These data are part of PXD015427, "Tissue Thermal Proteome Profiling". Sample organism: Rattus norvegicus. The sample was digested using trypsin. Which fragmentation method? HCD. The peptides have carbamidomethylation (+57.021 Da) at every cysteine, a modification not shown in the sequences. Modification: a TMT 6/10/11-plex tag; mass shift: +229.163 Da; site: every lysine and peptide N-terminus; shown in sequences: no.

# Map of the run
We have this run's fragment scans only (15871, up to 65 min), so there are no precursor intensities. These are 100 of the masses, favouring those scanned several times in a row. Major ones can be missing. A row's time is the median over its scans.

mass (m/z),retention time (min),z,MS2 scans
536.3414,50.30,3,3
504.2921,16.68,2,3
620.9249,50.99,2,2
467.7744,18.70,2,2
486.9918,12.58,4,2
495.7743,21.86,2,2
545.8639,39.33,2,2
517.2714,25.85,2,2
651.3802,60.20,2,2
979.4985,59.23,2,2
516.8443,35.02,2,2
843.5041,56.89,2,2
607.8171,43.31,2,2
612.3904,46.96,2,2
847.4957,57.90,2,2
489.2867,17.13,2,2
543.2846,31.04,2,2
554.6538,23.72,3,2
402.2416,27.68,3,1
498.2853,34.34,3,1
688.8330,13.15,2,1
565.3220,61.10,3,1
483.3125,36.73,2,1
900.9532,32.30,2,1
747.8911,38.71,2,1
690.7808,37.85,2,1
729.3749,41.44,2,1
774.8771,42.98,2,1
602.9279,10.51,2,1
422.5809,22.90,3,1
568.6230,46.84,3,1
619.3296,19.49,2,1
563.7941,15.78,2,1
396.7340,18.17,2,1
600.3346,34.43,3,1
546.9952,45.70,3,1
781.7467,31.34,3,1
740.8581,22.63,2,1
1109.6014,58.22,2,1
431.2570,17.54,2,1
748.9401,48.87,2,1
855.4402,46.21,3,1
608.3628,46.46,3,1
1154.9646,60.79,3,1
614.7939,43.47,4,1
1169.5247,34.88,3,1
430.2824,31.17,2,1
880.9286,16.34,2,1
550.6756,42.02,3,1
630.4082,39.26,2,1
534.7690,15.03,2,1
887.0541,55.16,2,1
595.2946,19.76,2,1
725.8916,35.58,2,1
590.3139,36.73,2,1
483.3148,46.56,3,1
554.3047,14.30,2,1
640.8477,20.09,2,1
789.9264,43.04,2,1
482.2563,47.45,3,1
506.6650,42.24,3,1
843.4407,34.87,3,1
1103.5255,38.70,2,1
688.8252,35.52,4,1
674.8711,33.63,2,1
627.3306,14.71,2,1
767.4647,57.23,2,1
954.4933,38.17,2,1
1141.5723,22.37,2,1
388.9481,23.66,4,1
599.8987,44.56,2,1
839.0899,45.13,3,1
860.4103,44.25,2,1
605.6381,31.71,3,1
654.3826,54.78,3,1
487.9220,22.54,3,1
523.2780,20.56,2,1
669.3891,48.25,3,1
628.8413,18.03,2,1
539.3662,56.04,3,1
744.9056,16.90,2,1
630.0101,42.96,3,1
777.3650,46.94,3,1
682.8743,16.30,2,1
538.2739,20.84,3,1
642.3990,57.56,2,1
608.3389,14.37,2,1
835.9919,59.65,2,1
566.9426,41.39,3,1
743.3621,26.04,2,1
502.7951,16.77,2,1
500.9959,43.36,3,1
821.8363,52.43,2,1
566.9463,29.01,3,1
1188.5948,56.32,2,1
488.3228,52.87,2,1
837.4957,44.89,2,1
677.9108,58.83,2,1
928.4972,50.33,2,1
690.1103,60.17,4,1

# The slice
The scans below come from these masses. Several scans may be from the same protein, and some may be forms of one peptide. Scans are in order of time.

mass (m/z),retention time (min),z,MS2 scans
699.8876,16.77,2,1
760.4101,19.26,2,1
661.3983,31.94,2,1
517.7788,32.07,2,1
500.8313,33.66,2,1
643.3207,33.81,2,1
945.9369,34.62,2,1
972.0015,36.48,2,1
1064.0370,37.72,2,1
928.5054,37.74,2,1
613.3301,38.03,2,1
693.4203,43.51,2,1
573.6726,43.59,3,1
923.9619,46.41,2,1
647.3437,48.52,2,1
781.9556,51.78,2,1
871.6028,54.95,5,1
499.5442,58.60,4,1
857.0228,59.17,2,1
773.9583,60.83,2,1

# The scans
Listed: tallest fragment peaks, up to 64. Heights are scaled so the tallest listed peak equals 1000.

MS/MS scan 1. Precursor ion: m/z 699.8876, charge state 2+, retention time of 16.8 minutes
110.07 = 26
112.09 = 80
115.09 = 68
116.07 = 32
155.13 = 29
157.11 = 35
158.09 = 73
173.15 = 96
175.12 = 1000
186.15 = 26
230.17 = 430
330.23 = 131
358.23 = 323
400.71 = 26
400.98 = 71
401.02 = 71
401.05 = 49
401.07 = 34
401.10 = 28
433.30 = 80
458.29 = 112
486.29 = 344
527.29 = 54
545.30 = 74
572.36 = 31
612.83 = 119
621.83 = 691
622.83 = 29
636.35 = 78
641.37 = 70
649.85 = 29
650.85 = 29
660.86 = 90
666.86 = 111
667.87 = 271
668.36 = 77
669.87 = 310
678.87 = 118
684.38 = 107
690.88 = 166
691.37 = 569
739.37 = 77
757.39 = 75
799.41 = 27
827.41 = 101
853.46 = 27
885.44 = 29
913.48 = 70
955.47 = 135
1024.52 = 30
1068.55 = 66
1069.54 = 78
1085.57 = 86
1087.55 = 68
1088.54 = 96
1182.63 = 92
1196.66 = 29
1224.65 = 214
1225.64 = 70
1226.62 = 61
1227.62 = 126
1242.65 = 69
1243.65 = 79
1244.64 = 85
What it could be:
#1 QQPDEQLRR	0.99
From: Heterogeneous nuclear ribonucleoprotein L (Hnrnpl, F1LQ48)
Identified fragments: 112.09 -> imm. R-NH3, 157.11 -> y1-H2O+, 158.09 -> y1-NH3+, 175.12 -> y1+, 230.17 -> intact tag, 330.23 -> a1+, 358.23 -> b1+, 458.29 -> a2+, 486.29 -> b2+, 527.29 -> internal EQLR, 572.36 -> y4+, 612.83 -> b8++, 684.38 -> y5-NH3+, 690.88 -> prec-H2O++, 691.37 -> prec-NH3++, 739.37 -> internal PDEQLR, 799.41 -> y6-NH3+, 827.41 -> b5+, 913.48 -> y7+, 955.47 -> b6+, 1024.52 -> y8-NH3+, 1068.55 -> b7+, 1196.66 -> a8+, 1224.65 -> b8+

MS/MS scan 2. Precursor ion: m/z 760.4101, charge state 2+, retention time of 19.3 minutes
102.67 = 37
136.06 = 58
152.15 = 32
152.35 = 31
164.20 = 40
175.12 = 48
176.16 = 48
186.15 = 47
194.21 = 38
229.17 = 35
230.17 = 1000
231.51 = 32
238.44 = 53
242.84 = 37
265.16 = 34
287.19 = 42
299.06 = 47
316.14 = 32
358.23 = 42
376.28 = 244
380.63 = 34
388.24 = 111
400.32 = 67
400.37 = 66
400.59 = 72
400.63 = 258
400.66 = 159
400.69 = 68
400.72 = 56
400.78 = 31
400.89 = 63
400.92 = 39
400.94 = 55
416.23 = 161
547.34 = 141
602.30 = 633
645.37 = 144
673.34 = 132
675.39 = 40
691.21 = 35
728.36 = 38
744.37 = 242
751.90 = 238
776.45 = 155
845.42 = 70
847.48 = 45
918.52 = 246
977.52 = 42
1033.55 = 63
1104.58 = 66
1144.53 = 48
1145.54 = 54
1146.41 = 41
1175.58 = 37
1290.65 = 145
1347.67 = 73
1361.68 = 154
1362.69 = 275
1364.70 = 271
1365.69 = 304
What it could be:
#1 GEADAATQGNK	0.99
From: Regulatory factor X5 (Rfx5, A0ABK0L0N8)
Identified fragments: 230.17 -> intact tag, 287.19 -> b1+, 376.28 -> y1+, 388.24 -> a2+, 416.23 -> b2+, 547.34 -> y3+, 602.30 -> b4+, 673.34 -> b5+, 675.39 -> y4+, 744.37 -> b6+, 751.90 -> prec-NH3++, 776.45 -> y5+, 845.42 -> b7+, 847.48 -> y6+, 918.52 -> y7+, 1033.55 -> y8+, 1104.58 -> y9+, 1144.53 -> b10+, 1145.54 -> b10+ M+1

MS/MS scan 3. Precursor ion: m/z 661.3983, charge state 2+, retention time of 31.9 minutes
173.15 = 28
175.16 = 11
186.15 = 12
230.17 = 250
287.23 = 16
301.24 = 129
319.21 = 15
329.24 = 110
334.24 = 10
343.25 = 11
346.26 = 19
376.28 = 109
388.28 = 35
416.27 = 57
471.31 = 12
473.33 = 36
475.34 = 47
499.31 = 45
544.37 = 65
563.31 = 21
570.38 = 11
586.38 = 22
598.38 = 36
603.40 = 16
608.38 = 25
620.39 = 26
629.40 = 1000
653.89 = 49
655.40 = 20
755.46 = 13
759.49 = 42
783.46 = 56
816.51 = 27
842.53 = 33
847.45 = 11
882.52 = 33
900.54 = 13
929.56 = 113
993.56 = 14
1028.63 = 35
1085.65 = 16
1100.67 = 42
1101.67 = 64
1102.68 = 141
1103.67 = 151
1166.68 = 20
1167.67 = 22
What it could be:
#1 VSM(ox)VGQVK	0.99
From: Protein phosphatase methylesterase 1 (Ppme1, Q4FZT2)
Identified fragments: 230.17 -> intact tag, 301.24 -> a1+, 329.24 -> b1+, 376.28 -> y1+, 388.28 -> a2+, 416.27 -> b2+, 475.34 -> y2+, 499.31 -> b3-CH4SO+, 563.31 -> b3+, 586.38 -> y3-NH3+, 598.38 -> b4-CH4SO+, 603.40 -> y3+, 629.40 -> prec-CH4SO++, 655.40 -> b5-CH4SO+, 759.49 -> y5+, 783.46 -> b6-CH4SO+, 842.53 -> y6-CH4SO+, 847.45 -> b6+, 882.52 -> b7-CH4SO+, 929.56 -> y7-CH4SO+, 993.56 -> y7+

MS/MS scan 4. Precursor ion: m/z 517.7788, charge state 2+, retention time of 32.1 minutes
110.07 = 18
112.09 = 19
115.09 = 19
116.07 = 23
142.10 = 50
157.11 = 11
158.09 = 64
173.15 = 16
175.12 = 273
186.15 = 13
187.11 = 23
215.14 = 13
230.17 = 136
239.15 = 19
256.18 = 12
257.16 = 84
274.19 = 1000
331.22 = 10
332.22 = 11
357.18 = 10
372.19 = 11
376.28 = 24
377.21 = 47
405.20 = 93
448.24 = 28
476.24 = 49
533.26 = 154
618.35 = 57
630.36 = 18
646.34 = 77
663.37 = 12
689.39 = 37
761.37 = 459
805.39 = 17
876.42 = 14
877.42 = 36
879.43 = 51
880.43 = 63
What it could be:
#1 N(deam)MGIDVR	0.95
From: Protein arginine methyltransferase NDUFAF7, mitochondrial (Ndufaf7, Q5XI79)
Identified fragments: 112.09 -> imm. R-NH3, 157.11 -> y1-H2O+, 158.09 -> y1-NH3+, 175.12 -> y1+, 230.17 -> intact tag, 256.18 -> y2-H2O+, 257.16 -> y2-NH3+, 274.19 -> y2+, 372.19 -> y3-NH3+, 448.24 -> a2+, 476.24 -> b2+, 533.26 -> b3+, 618.35 -> a4+, 646.34 -> b4+, 761.37 -> b5+

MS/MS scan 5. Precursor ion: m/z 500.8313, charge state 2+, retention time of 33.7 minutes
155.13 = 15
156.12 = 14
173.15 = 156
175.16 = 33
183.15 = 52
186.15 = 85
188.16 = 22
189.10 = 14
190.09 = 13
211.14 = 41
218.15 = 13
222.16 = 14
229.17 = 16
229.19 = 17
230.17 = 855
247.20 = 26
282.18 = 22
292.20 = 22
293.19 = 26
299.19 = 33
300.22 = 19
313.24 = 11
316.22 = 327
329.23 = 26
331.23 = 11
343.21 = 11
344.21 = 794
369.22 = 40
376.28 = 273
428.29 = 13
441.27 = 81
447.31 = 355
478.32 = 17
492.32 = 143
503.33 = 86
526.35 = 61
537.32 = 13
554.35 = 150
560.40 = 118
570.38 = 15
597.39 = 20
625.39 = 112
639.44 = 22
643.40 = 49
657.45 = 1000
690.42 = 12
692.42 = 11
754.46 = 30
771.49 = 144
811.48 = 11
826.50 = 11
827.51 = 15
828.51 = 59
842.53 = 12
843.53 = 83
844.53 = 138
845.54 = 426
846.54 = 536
What it could be: unidentified

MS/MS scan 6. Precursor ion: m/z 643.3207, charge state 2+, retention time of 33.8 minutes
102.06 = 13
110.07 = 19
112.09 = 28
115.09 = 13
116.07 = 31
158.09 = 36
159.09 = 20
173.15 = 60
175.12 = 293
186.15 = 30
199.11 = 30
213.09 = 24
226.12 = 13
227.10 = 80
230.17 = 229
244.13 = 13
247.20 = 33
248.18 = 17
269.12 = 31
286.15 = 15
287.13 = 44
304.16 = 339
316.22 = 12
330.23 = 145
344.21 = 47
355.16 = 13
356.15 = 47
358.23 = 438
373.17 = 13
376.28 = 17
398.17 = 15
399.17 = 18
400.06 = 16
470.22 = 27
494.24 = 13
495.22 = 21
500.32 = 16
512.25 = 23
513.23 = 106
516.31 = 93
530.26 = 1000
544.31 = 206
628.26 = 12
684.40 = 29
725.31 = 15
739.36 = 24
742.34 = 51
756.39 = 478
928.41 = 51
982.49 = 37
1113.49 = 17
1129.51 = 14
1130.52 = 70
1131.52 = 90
What it could be:
#1 QWPDPEER	0.99
From: WDFY family member 4 (Wdfy4, D4A748)
Identified fragments: 102.06 -> imm. E, 112.09 -> imm. R-NH3, 158.09 -> y1-NH3+, 159.09 -> imm. W, 175.12 -> y1+, 199.11 -> internal PE-CO, 213.09 -> internal PD, 227.10 -> internal PE, 230.17 -> intact tag, 286.15 -> y2-H2O+, 287.13 -> y2-NH3+, 304.16 -> y2+, 330.23 -> a1+, 356.15 -> internal PEE, 358.23 -> b1+, 399.17 -> internal WPD, 512.25 -> y4-H2O+, 513.23 -> y4-NH3+, 516.31 -> a2+, 530.26 -> y4+, 544.31 -> b2+, 628.26 -> y5-NH3+, 725.31 -> y6-NH3+, 739.36 -> b4-NH3+, 742.34 -> y6+, 756.39 -> b4+, 928.41 -> y7+, 982.49 -> b6+

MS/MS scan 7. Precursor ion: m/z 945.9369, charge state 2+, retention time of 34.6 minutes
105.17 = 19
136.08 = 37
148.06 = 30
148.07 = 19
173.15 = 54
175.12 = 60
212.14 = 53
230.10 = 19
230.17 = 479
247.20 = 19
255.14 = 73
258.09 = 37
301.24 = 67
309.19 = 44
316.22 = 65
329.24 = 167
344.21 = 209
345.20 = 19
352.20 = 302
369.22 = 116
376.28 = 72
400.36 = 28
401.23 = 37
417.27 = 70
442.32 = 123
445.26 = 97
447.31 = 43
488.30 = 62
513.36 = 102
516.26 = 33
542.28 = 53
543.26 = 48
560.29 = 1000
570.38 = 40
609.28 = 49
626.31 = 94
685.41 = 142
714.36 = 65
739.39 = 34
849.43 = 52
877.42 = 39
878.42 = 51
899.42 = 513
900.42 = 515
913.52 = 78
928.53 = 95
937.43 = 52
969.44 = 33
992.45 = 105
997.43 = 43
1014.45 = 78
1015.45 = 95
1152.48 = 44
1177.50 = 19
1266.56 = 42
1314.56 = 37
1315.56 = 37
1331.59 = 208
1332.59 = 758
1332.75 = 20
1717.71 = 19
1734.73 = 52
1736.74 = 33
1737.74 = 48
What it could be:
#1 NTDPGYN(deam)CLPCPPR	0.99
From: Thrombospondin-1 (Thbs1, A0A0G2JV24)
Identified fragments: 136.08 -> imm. Y, 175.12 -> y1+, 230.10 -> internal PC-CO, 230.17 -> intact tag, 255.14 -> y2-NH3+, 258.09 -> internal PC, 316.22 -> a1+, 344.21 -> b1+, 352.20 -> y3-NH3+, 369.22 -> y3+, 417.27 -> a2+, 445.26 -> b2+, 542.28 -> b3-H2O+, 543.26 -> b3-NH3+, 560.29 -> b3+, 609.28 -> y5-NH3+, 626.31 -> y5+, 714.36 -> b5+, 739.39 -> y6+, 849.43 -> a6+, 877.42 -> b6+, 899.42 -> y7+, 900.42 -> y7+ M+1, 937.43 -> prec-NH3++, 992.45 -> b7+, 997.43 -> y8-NH3+, 1014.45 -> y8+, 1015.45 -> y8+ M+1, 1152.48 -> b8+, 1177.50 -> y9+, 1314.56 -> y11-NH3+, 1331.59 -> y11+

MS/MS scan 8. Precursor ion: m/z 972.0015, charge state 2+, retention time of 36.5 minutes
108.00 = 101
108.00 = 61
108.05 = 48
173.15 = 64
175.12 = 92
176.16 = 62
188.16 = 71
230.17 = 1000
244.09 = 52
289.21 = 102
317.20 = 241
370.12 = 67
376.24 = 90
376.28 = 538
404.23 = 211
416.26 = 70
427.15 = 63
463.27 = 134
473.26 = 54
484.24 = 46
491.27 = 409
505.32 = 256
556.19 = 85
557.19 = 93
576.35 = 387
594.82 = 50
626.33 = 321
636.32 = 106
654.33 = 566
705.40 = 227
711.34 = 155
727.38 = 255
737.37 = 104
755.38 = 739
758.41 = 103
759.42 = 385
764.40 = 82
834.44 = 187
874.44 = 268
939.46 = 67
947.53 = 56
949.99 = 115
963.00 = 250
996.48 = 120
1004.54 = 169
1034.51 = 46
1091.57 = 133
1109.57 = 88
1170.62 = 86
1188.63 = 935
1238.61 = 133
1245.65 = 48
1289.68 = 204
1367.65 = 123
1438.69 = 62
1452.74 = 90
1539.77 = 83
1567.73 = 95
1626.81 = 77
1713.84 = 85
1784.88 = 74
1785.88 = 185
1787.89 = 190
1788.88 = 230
What it could be:
#1 SSSYTPSGLEEAEK	0.99
From: Fc gamma receptor 2B (Fcgr2b, A3RLA8)
Identified fragments: 230.17 -> intact tag, 289.21 -> a1+, 317.20 -> b1+, 376.24 -> a2+, 376.28 -> y1+, 404.23 -> b2+, 463.27 -> a3+, 473.26 -> b3-H2O+, 484.24 -> internal PSGLE, 491.27 -> b3+, 505.32 -> y2+, 576.35 -> y3+, 594.82 -> y9++, 626.33 -> a4+, 636.32 -> b4-H2O+, 654.33 -> b4+, 705.40 -> y4+, 727.38 -> a5+, 737.37 -> b5-H2O+, 755.38 -> b5+, 834.44 -> y5+, 939.46 -> b7+, 947.53 -> y6+, 963.00 -> prec-H2O++, 996.48 -> b8+, 1004.54 -> y7+, 1091.57 -> y8+, 1109.57 -> b9+, 1170.62 -> y9-H2O+, 1188.63 -> y9+, 1238.61 -> b10+, 1289.68 -> y10+, 1367.65 -> b11+, 1438.69 -> b12+, 1452.74 -> y11+, 1539.77 -> y12+, 1567.73 -> b13+, 1626.81 -> y13+

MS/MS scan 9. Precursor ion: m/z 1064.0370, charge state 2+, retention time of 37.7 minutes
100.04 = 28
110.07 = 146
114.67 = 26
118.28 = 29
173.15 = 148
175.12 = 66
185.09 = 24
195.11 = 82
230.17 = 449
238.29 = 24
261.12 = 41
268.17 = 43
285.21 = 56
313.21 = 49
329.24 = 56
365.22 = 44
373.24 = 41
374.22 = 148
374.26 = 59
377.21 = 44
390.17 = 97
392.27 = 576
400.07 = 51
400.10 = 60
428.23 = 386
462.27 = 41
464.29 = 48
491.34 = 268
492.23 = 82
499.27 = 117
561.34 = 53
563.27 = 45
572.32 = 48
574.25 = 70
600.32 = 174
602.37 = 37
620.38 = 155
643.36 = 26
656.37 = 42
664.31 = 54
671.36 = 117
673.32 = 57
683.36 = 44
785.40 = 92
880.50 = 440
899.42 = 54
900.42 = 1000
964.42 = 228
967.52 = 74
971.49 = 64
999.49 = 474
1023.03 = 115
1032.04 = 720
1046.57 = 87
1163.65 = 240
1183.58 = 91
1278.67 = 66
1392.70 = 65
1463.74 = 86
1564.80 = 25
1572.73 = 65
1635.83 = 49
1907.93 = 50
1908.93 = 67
What it could be: no reliable match

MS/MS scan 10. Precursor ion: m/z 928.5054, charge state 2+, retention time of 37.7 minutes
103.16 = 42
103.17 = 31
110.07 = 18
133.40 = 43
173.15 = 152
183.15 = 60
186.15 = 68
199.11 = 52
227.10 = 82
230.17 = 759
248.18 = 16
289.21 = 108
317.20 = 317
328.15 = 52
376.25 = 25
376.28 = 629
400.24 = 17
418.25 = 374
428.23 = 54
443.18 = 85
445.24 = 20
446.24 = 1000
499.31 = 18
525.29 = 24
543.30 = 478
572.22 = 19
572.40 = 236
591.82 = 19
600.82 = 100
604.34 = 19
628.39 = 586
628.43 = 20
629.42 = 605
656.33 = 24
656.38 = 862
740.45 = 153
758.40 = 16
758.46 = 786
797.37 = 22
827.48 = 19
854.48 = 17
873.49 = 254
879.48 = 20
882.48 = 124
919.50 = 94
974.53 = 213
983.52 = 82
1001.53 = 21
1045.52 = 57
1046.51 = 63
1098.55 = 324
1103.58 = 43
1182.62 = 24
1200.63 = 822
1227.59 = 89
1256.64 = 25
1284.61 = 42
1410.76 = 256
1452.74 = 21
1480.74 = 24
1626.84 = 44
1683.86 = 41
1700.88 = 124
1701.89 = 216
What it could be:
#1 SEPIPETN(deam)EGPVK	0.99
From: Protein disulfide-isomerase A3 (Pdia3, P11598)
Identified fragments: 199.11 -> internal EP-CO, 227.10 -> internal EP, 230.17 -> intact tag, 289.21 -> a1+, 317.20 -> b1+, 328.15 -> internal PET, 376.28 -> y1+, 418.25 -> a2+, 428.23 -> b2-H2O+, 443.18 -> internal PETN(deam), 446.24 -> b2+, 525.29 -> b3-H2O+, 543.30 -> b3+, 572.22 -> internal PETN(deam)E, 572.40 -> y3+, 591.82 -> y9-H2O++, 600.82 -> y9++, 628.39 -> a4+, 629.42 -> y4+, 656.38 -> b4+, 740.45 -> y5-H2O+, 758.46 -> y5+, 854.48 -> a6+, 873.49 -> y6+, 882.48 -> b6+, 919.50 -> prec-H2O++, 974.53 -> y7+, 983.52 -> b7+, 1098.55 -> b8+, 1103.58 -> y8+, 1182.62 -> y9-H2O+, 1200.63 -> y9+, 1227.59 -> b9+, 1284.61 -> b10+, 1410.76 -> y11+, 1452.74 -> a12+, 1480.74 -> b12+

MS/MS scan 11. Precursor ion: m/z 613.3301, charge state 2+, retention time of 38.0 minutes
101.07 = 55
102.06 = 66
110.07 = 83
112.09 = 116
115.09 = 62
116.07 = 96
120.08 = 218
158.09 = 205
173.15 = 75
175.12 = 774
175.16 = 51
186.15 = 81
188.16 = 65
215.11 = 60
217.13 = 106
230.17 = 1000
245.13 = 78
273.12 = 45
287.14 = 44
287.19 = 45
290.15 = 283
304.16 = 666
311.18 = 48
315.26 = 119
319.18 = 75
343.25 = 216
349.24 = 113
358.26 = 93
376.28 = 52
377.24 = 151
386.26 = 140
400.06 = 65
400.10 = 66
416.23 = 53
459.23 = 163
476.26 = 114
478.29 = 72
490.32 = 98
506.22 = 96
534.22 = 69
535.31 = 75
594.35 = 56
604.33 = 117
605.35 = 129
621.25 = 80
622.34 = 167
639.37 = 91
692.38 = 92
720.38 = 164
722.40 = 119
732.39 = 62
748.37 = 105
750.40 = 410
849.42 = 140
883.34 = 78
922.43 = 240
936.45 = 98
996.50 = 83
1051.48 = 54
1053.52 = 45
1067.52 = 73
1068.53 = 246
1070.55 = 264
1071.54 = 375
What it could be:
#1 FTGSQPFGR	0.99
From: Thrombospondin-1 (Thbs1, A0A0G2JV24)
Identified fragments: 101.07 -> imm. Q, 112.09 -> imm. R-NH3, 120.08 -> imm. F, 158.09 -> y1-NH3+, 175.12 -> y1+, 215.11 -> y2-NH3+, 230.17 -> intact tag, 273.12 -> internal GSQ, 349.24 -> a1+, 377.24 -> b1+, 459.23 -> y4-NH3+, 476.26 -> y4+, 478.29 -> b2+, 535.31 -> b3+, 594.35 -> a4+, 604.33 -> y5+, 622.34 -> b4+, 722.40 -> a5+, 732.39 -> b5-H2O+, 748.37 -> y7+, 750.40 -> b5+, 849.42 -> y8+

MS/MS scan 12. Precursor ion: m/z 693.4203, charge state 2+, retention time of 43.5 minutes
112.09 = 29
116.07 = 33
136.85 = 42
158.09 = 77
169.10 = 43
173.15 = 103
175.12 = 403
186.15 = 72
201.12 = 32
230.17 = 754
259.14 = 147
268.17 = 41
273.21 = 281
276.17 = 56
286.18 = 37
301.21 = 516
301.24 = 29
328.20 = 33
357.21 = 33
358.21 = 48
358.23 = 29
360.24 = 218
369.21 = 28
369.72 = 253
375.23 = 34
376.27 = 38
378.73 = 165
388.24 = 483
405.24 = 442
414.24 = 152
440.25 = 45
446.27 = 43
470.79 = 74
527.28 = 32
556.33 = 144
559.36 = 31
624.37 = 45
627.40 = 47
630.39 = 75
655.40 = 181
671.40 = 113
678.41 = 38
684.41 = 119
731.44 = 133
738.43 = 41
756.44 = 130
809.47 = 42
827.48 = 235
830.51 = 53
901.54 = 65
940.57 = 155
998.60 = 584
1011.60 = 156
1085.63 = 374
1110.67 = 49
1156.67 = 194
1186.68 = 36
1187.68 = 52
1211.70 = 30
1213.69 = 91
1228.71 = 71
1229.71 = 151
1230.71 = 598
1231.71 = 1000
What it could be:
#1 ASPAVTALAVTR	0.99
From: WDFY family member 4 (Wdfy4, D4A748)
Identified fragments: 112.09 -> imm. R-NH3, 158.09 -> y1-NH3+, 169.10 -> internal PA, 175.12 -> y1+, 201.12 -> internal VT, 230.17 -> intact tag, 259.14 -> y2-NH3+, 268.17 -> internal PAV, 273.21 -> a1+, 276.17 -> y2+, 286.18 -> internal TAL, 301.21 -> b1+, 357.21 -> internal TALA, 358.21 -> y3-NH3+, 360.24 -> a2+, 369.21 -> internal PAVT, 375.23 -> y3+, 388.24 -> b2+, 440.25 -> internal PAVTA, 446.27 -> y4+, 556.33 -> b4+, 559.36 -> y5+, 627.40 -> a5+, 630.39 -> y6+, 655.40 -> b5+, 684.41 -> prec-H2O++, 731.44 -> y7+, 738.43 -> b6-H2O+, 756.44 -> b6+, 809.47 -> b7-H2O+, 827.48 -> b7+, 830.51 -> y8+, 901.54 -> y9+, 940.57 -> b8+, 998.60 -> y10+, 1011.60 -> b9+, 1085.63 -> y11+, 1110.67 -> b10+

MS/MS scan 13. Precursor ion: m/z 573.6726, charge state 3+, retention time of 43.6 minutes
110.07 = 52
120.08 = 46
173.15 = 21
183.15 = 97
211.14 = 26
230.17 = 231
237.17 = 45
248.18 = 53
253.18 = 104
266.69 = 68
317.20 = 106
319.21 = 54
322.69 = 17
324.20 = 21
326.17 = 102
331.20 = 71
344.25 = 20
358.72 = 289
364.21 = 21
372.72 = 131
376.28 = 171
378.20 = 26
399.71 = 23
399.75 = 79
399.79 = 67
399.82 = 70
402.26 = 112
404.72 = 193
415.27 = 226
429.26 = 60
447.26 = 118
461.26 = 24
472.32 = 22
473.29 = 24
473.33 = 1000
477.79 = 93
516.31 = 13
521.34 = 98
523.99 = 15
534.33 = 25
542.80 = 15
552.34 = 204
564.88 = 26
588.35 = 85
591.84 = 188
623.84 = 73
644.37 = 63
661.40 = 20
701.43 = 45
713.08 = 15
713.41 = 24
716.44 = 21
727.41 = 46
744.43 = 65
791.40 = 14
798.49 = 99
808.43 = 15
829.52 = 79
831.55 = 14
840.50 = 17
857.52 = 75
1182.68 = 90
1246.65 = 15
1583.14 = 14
What it could be:
#1 RFQM(ox)IPLDPK	0.99
From: Thrombospondin-1 (Thbs1, A0A0G2JV24)
Identified fragments: 120.08 -> imm. F, 230.17 -> intact tag, 237.17 -> y2++, 322.69 -> b3-NH3++, 326.17 -> internal PLD, 331.20 -> b3++, 376.28 -> y1+, 399.75 -> y5++, 404.72 -> b4++, 461.26 -> b5++, 473.33 -> y2+, 516.31 -> b2-NH3+, 552.34 -> prec-CH4SO+++, 588.35 -> y3+, 623.84 -> b8++, 644.37 -> b3-NH3+, 661.40 -> b3+, 701.43 -> y4+, 744.43 -> b4-CH4SO+, 791.40 -> b4-NH3+, 798.49 -> y5+, 808.43 -> b4+, 857.52 -> b5-CH4SO+, 1182.68 -> b8-CH4SO+

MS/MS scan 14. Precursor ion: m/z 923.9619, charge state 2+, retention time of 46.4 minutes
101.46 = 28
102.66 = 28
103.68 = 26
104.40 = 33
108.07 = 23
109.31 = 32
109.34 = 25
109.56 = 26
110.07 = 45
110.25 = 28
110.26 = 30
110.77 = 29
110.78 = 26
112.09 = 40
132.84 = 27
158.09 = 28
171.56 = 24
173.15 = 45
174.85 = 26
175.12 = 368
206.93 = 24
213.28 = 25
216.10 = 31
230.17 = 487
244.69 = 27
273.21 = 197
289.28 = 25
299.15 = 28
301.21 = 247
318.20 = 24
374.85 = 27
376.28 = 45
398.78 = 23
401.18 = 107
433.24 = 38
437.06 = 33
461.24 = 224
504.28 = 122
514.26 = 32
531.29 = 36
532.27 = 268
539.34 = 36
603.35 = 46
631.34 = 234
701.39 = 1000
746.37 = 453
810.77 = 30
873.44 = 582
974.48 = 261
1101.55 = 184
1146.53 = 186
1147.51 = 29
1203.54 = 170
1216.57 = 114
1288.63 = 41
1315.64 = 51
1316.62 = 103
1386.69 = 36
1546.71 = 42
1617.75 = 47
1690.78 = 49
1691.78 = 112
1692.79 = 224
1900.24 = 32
What it could be:
#1 ACAVDIDGDGILNER	0.99
From: Thrombospondin-1 (Thbs1, A0A0G2JV24)
Identified fragments: 112.09 -> imm. R-NH3, 158.09 -> y1-NH3+, 175.12 -> y1+, 230.17 -> intact tag, 273.21 -> a1+, 301.21 -> b1+, 401.18 -> y3-NH3+, 433.24 -> a2+, 461.24 -> b2+, 504.28 -> a3+, 514.26 -> b3-H2O+, 531.29 -> y4+, 532.27 -> b3+, 603.35 -> a4+, 631.34 -> b4+, 701.39 -> y6+, 746.37 -> b5+, 873.44 -> y8+, 974.48 -> b7+, 1101.55 -> y10+, 1146.53 -> b9+, 1203.54 -> b10+, 1216.57 -> y11+, 1288.63 -> a11+, 1315.64 -> y12+, 1316.62 -> b11+, 1386.69 -> y13+, 1546.71 -> y14+

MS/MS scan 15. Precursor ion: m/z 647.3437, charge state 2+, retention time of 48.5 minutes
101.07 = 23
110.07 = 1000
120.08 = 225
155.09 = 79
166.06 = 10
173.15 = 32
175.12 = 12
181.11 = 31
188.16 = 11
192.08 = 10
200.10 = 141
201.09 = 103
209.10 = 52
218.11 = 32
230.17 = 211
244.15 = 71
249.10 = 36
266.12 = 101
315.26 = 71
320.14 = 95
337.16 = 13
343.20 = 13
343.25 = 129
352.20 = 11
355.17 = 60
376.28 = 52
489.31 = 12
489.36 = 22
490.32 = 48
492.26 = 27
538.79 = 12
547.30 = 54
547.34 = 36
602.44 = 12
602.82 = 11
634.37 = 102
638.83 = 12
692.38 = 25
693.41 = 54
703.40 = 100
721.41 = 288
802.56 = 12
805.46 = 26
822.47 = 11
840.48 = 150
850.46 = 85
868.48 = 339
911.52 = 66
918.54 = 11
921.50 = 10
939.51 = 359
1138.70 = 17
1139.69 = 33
What it could be:
#1 LFGSSFAHQA	0.99
From: Tripeptidyl-peptidase 1 (Tpp1, Q9EQV6)
Identified fragments: 101.07 -> imm. Q, 110.07 -> imm. H, 120.08 -> imm. F, 181.11 -> internal AH-CO, 200.10 -> y2-H2O+, 201.09 -> y2-NH3+, 209.10 -> internal AH, 218.11 -> y2+, 230.17 -> intact tag, 266.12 -> internal HQ, 315.26 -> a1+, 337.16 -> y3-H2O+, 343.25 -> b1+, 355.17 -> y3+, 490.32 -> b2+, 538.79 -> b8++, 547.34 -> b3+, 602.82 -> b9++, 634.37 -> b4+, 638.83 -> prec-NH3++, 693.41 -> a5+, 703.40 -> b5-H2O+, 721.41 -> b5+, 840.48 -> a6+, 850.46 -> b6-H2O+, 868.48 -> b6+, 911.52 -> a7+, 921.50 -> b7-H2O+, 939.51 -> b7+

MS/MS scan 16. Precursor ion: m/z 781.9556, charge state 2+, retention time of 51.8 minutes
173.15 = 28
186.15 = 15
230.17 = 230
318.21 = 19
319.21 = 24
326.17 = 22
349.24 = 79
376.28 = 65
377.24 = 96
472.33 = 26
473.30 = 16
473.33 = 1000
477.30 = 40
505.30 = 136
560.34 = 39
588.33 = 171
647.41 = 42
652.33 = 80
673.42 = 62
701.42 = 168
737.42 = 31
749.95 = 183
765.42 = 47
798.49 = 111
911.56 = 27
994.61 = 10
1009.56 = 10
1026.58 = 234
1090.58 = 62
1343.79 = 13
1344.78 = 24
Against scan 13, this peptide measures about 156.10 Da lighter. Recurring here: that scan's y1+, y2+ and y5+. Moved by the same mass: that scan's b3+ to 505.30 (b2+ here), b4+ to 652.33 (b3+ here).
What it could be:
#1 FQM(ox)IPLDPK	0.99
From: Thrombospondin-1 (Thbs1, A0A0G2JV24)
Identified fragments: 230.17 -> intact tag, 326.17 -> internal PLD, 349.24 -> a1+, 376.28 -> y1+, 377.24 -> b1+, 473.33 -> y2+, 477.30 -> a2+, 505.30 -> b2+, 588.33 -> b3-CH4SO+, 652.33 -> b3+, 701.42 -> b4-CH4SO+, 737.42 -> a4+, 749.95 -> prec-CH4SO++, 765.42 -> b4+, 798.49 -> y5+, 994.61 -> y7-CH4SO+, 1026.58 -> b7-CH4SO+, 1090.58 -> b7+

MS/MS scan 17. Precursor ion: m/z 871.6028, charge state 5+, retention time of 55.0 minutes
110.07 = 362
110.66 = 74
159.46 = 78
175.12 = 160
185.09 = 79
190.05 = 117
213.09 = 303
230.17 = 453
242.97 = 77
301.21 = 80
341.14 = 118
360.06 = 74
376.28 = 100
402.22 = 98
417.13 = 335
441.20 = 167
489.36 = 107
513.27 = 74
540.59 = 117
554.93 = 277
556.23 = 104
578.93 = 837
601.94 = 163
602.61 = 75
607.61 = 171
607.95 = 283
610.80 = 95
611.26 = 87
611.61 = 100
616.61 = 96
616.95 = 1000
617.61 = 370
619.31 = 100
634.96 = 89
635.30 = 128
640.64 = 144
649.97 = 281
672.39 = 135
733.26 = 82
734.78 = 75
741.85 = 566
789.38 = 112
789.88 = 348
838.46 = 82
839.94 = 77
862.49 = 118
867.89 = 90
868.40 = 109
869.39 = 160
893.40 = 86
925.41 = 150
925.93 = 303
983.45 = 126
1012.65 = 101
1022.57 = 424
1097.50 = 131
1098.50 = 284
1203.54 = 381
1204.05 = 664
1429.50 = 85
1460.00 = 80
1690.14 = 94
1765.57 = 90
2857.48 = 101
What it could be:
#1 GDACKDDFDHDNVPDIDDICPENVDISETDFRR via the M+1 peak	0.80
#2 GDACKDDFDHDN(deam)VPDIDDICPENVDISETDFRR	0.10
The 1 Da shift has two readings: isotope or deamidation.
From: Thrombospondin-1 (Thbs1, A0A0G2JV24)
Identified fragments, taking the likeliest candidate: 110.07 -> imm. H, 175.12 -> y1+, 185.09 -> internal PD-CO, 213.09 -> internal PD, 230.17 -> intact tag, 341.14 -> internal PEN, 402.22 -> b2+, 441.20 -> internal PDID, 540.59 -> b10+++, 578.93 -> b11+++, 610.80 -> b7++, 616.95 -> b12+++, 619.31 -> y10++, 649.97 -> b13+++, 741.85 -> b9++, 789.38 -> y13++, 789.88 -> y13++ M+1, 867.89 -> b11++, 868.40 -> b11++ M+1, 869.39 -> y14++, 893.40 -> y7-NH3+, 925.93 -> y15++, 983.45 -> y16++, 1097.50 -> y18++, 1203.54 -> y20++, 1204.05 -> y20++ M+1

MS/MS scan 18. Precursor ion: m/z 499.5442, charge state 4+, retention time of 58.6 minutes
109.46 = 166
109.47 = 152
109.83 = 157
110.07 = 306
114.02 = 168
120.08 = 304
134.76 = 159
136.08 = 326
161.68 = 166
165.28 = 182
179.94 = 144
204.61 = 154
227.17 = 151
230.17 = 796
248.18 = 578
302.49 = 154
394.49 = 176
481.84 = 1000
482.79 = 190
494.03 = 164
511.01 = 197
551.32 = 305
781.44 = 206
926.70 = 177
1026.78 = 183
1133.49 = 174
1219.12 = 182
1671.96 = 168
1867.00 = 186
What it could be: unidentified

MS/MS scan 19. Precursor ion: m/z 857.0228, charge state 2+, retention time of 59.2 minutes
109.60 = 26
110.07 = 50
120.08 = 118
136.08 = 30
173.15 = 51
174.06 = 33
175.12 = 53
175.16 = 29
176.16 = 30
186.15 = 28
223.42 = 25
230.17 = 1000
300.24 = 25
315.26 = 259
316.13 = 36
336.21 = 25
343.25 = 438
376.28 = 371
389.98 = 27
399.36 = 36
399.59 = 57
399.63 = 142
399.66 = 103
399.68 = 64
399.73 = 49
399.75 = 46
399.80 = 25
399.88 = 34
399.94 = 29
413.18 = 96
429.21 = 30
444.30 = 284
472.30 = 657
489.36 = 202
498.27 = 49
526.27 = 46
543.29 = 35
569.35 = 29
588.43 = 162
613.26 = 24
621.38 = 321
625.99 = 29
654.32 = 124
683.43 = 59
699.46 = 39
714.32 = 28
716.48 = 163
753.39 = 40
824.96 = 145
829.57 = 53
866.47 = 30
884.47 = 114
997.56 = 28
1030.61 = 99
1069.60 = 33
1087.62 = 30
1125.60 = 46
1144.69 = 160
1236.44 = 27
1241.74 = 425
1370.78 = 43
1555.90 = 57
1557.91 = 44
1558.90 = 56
What it could be:
#1 LEPPW(diox)IQVLK	0.90
From: Fc gamma receptor 2B (Fcgr2b, A3RLA8)
Identified fragments: 230.17 -> intact tag, 315.26 -> a1+, 316.13 -> internal PW(diox), 343.25 -> b1+, 376.28 -> y1+, 413.18 -> internal PPW(diox), 429.21 -> internal PW(diox)I, 444.30 -> a2+, 472.30 -> b2+, 489.36 -> y2+, 526.27 -> internal PPW(diox)I, 569.35 -> b3+, 588.43 -> y3+, 621.38 -> y8++, 654.32 -> internal PPW(diox)IQ, 699.46 -> y4-NH3+, 716.48 -> y4+, 753.39 -> internal PPW(diox)IQV, 829.57 -> y5+, 866.47 -> b5-H2O+, 884.47 -> b5+, 997.56 -> b6+, 1030.61 -> y6-NH3+, 1125.60 -> b7+, 1144.69 -> y7+, 1241.74 -> y8+, 1370.78 -> y9+

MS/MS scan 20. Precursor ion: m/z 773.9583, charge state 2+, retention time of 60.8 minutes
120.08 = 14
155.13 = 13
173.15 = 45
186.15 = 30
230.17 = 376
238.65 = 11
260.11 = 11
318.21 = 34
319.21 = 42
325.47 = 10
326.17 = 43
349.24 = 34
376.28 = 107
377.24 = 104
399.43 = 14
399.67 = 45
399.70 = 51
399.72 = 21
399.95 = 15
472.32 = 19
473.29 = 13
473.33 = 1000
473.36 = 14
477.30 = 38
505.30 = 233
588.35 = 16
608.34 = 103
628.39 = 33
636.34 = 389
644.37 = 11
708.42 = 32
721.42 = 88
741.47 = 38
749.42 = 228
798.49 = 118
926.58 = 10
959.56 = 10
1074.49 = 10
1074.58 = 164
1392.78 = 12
Relative to scan 16, the neutral mass is about 15.99 Da lighter. The peaks in common include that scan's b1+, b2+, y1+, y2+ and y5+. Shifted by that mass: that scan's b3+ to 636.34, b4+ to 749.42, b7+ to 1074.58.
What it could be:
#1 FQMIPLDPK	0.99
From: Thrombospondin-1 (Thbs1, A0A0G2JV24)
Identified fragments: 120.08 -> imm. F, 230.17 -> intact tag, 260.11 -> internal QM, 326.17 -> internal PLD, 349.24 -> a1+, 376.28 -> y1+, 377.24 -> b1+, 473.33 -> y2+, 477.30 -> a2+, 505.30 -> b2+, 588.35 -> y3+, 608.34 -> a3+, 636.34 -> b3+, 721.42 -> a4+, 749.42 -> b4+, 798.49 -> y5+, 959.56 -> b6+, 1074.58 -> b7+

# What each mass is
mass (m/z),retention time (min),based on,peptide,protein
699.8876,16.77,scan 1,QQPDEQLRR,Hnrnpl
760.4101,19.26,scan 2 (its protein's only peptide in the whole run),GEADAATQGNK,Rfx5 (rests on one peptide)
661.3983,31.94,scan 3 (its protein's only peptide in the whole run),VSM(ox)VGQVK,Ppme1 (rests on one peptide)
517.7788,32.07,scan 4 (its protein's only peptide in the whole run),N(deam)MGIDVR,Ndufaf7 (rests on one peptide)
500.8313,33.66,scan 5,no label,-
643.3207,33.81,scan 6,QWPDPEER,Wdfy4
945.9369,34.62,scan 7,NTDPGYN(deam)CLPCPPR,Thbs1
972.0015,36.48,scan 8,SSSYTPSGLEEAEK,Fcgr2b
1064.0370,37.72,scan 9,no label,-
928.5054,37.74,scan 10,SEPIPETN(deam)EGPVK,Pdia3
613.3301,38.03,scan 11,FTGSQPFGR,Thbs1
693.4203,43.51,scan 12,ASPAVTALAVTR,Wdfy4
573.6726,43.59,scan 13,RFQM(ox)IPLDPK,Thbs1
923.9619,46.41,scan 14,ACAVDIDGDGILNER,Thbs1
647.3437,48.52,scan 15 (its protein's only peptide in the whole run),LFGSSFAHQA,Tpp1 (rests on one peptide)
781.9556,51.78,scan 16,FQM(ox)IPLDPK,Thbs1
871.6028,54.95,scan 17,GDACKDDFDHDNVPDIDDICPENVDISETDFRR via the M+1 peak (uncertain),Thbs1
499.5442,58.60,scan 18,no label,-
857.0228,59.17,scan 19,LEPPW(diox)IQVLK,Fcgr2b
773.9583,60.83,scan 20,FQMIPLDPK,Thbs1

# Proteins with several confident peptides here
- Scans 6 and 12: 2 peptides of WDFY family member 4 (Wdfy4, D4A748). These scans cover residues 812-819 and 3155-3166 of its 3187 residues.
- Scans 7, 11, 13, 14, 16, 17 and 20: 6 peptides of Thrombospondin-1 (Thbs1, A0A0G2JV24). These scans cover residues 611-633, 797-811 and 928-969 of its 1171 residues.
- Scans 8 and 19: 2 peptides of Fc gamma receptor 2B (Fcgr2b, A3RLA8). These scans cover residues 52-61 and 299-312 of its 342 residues.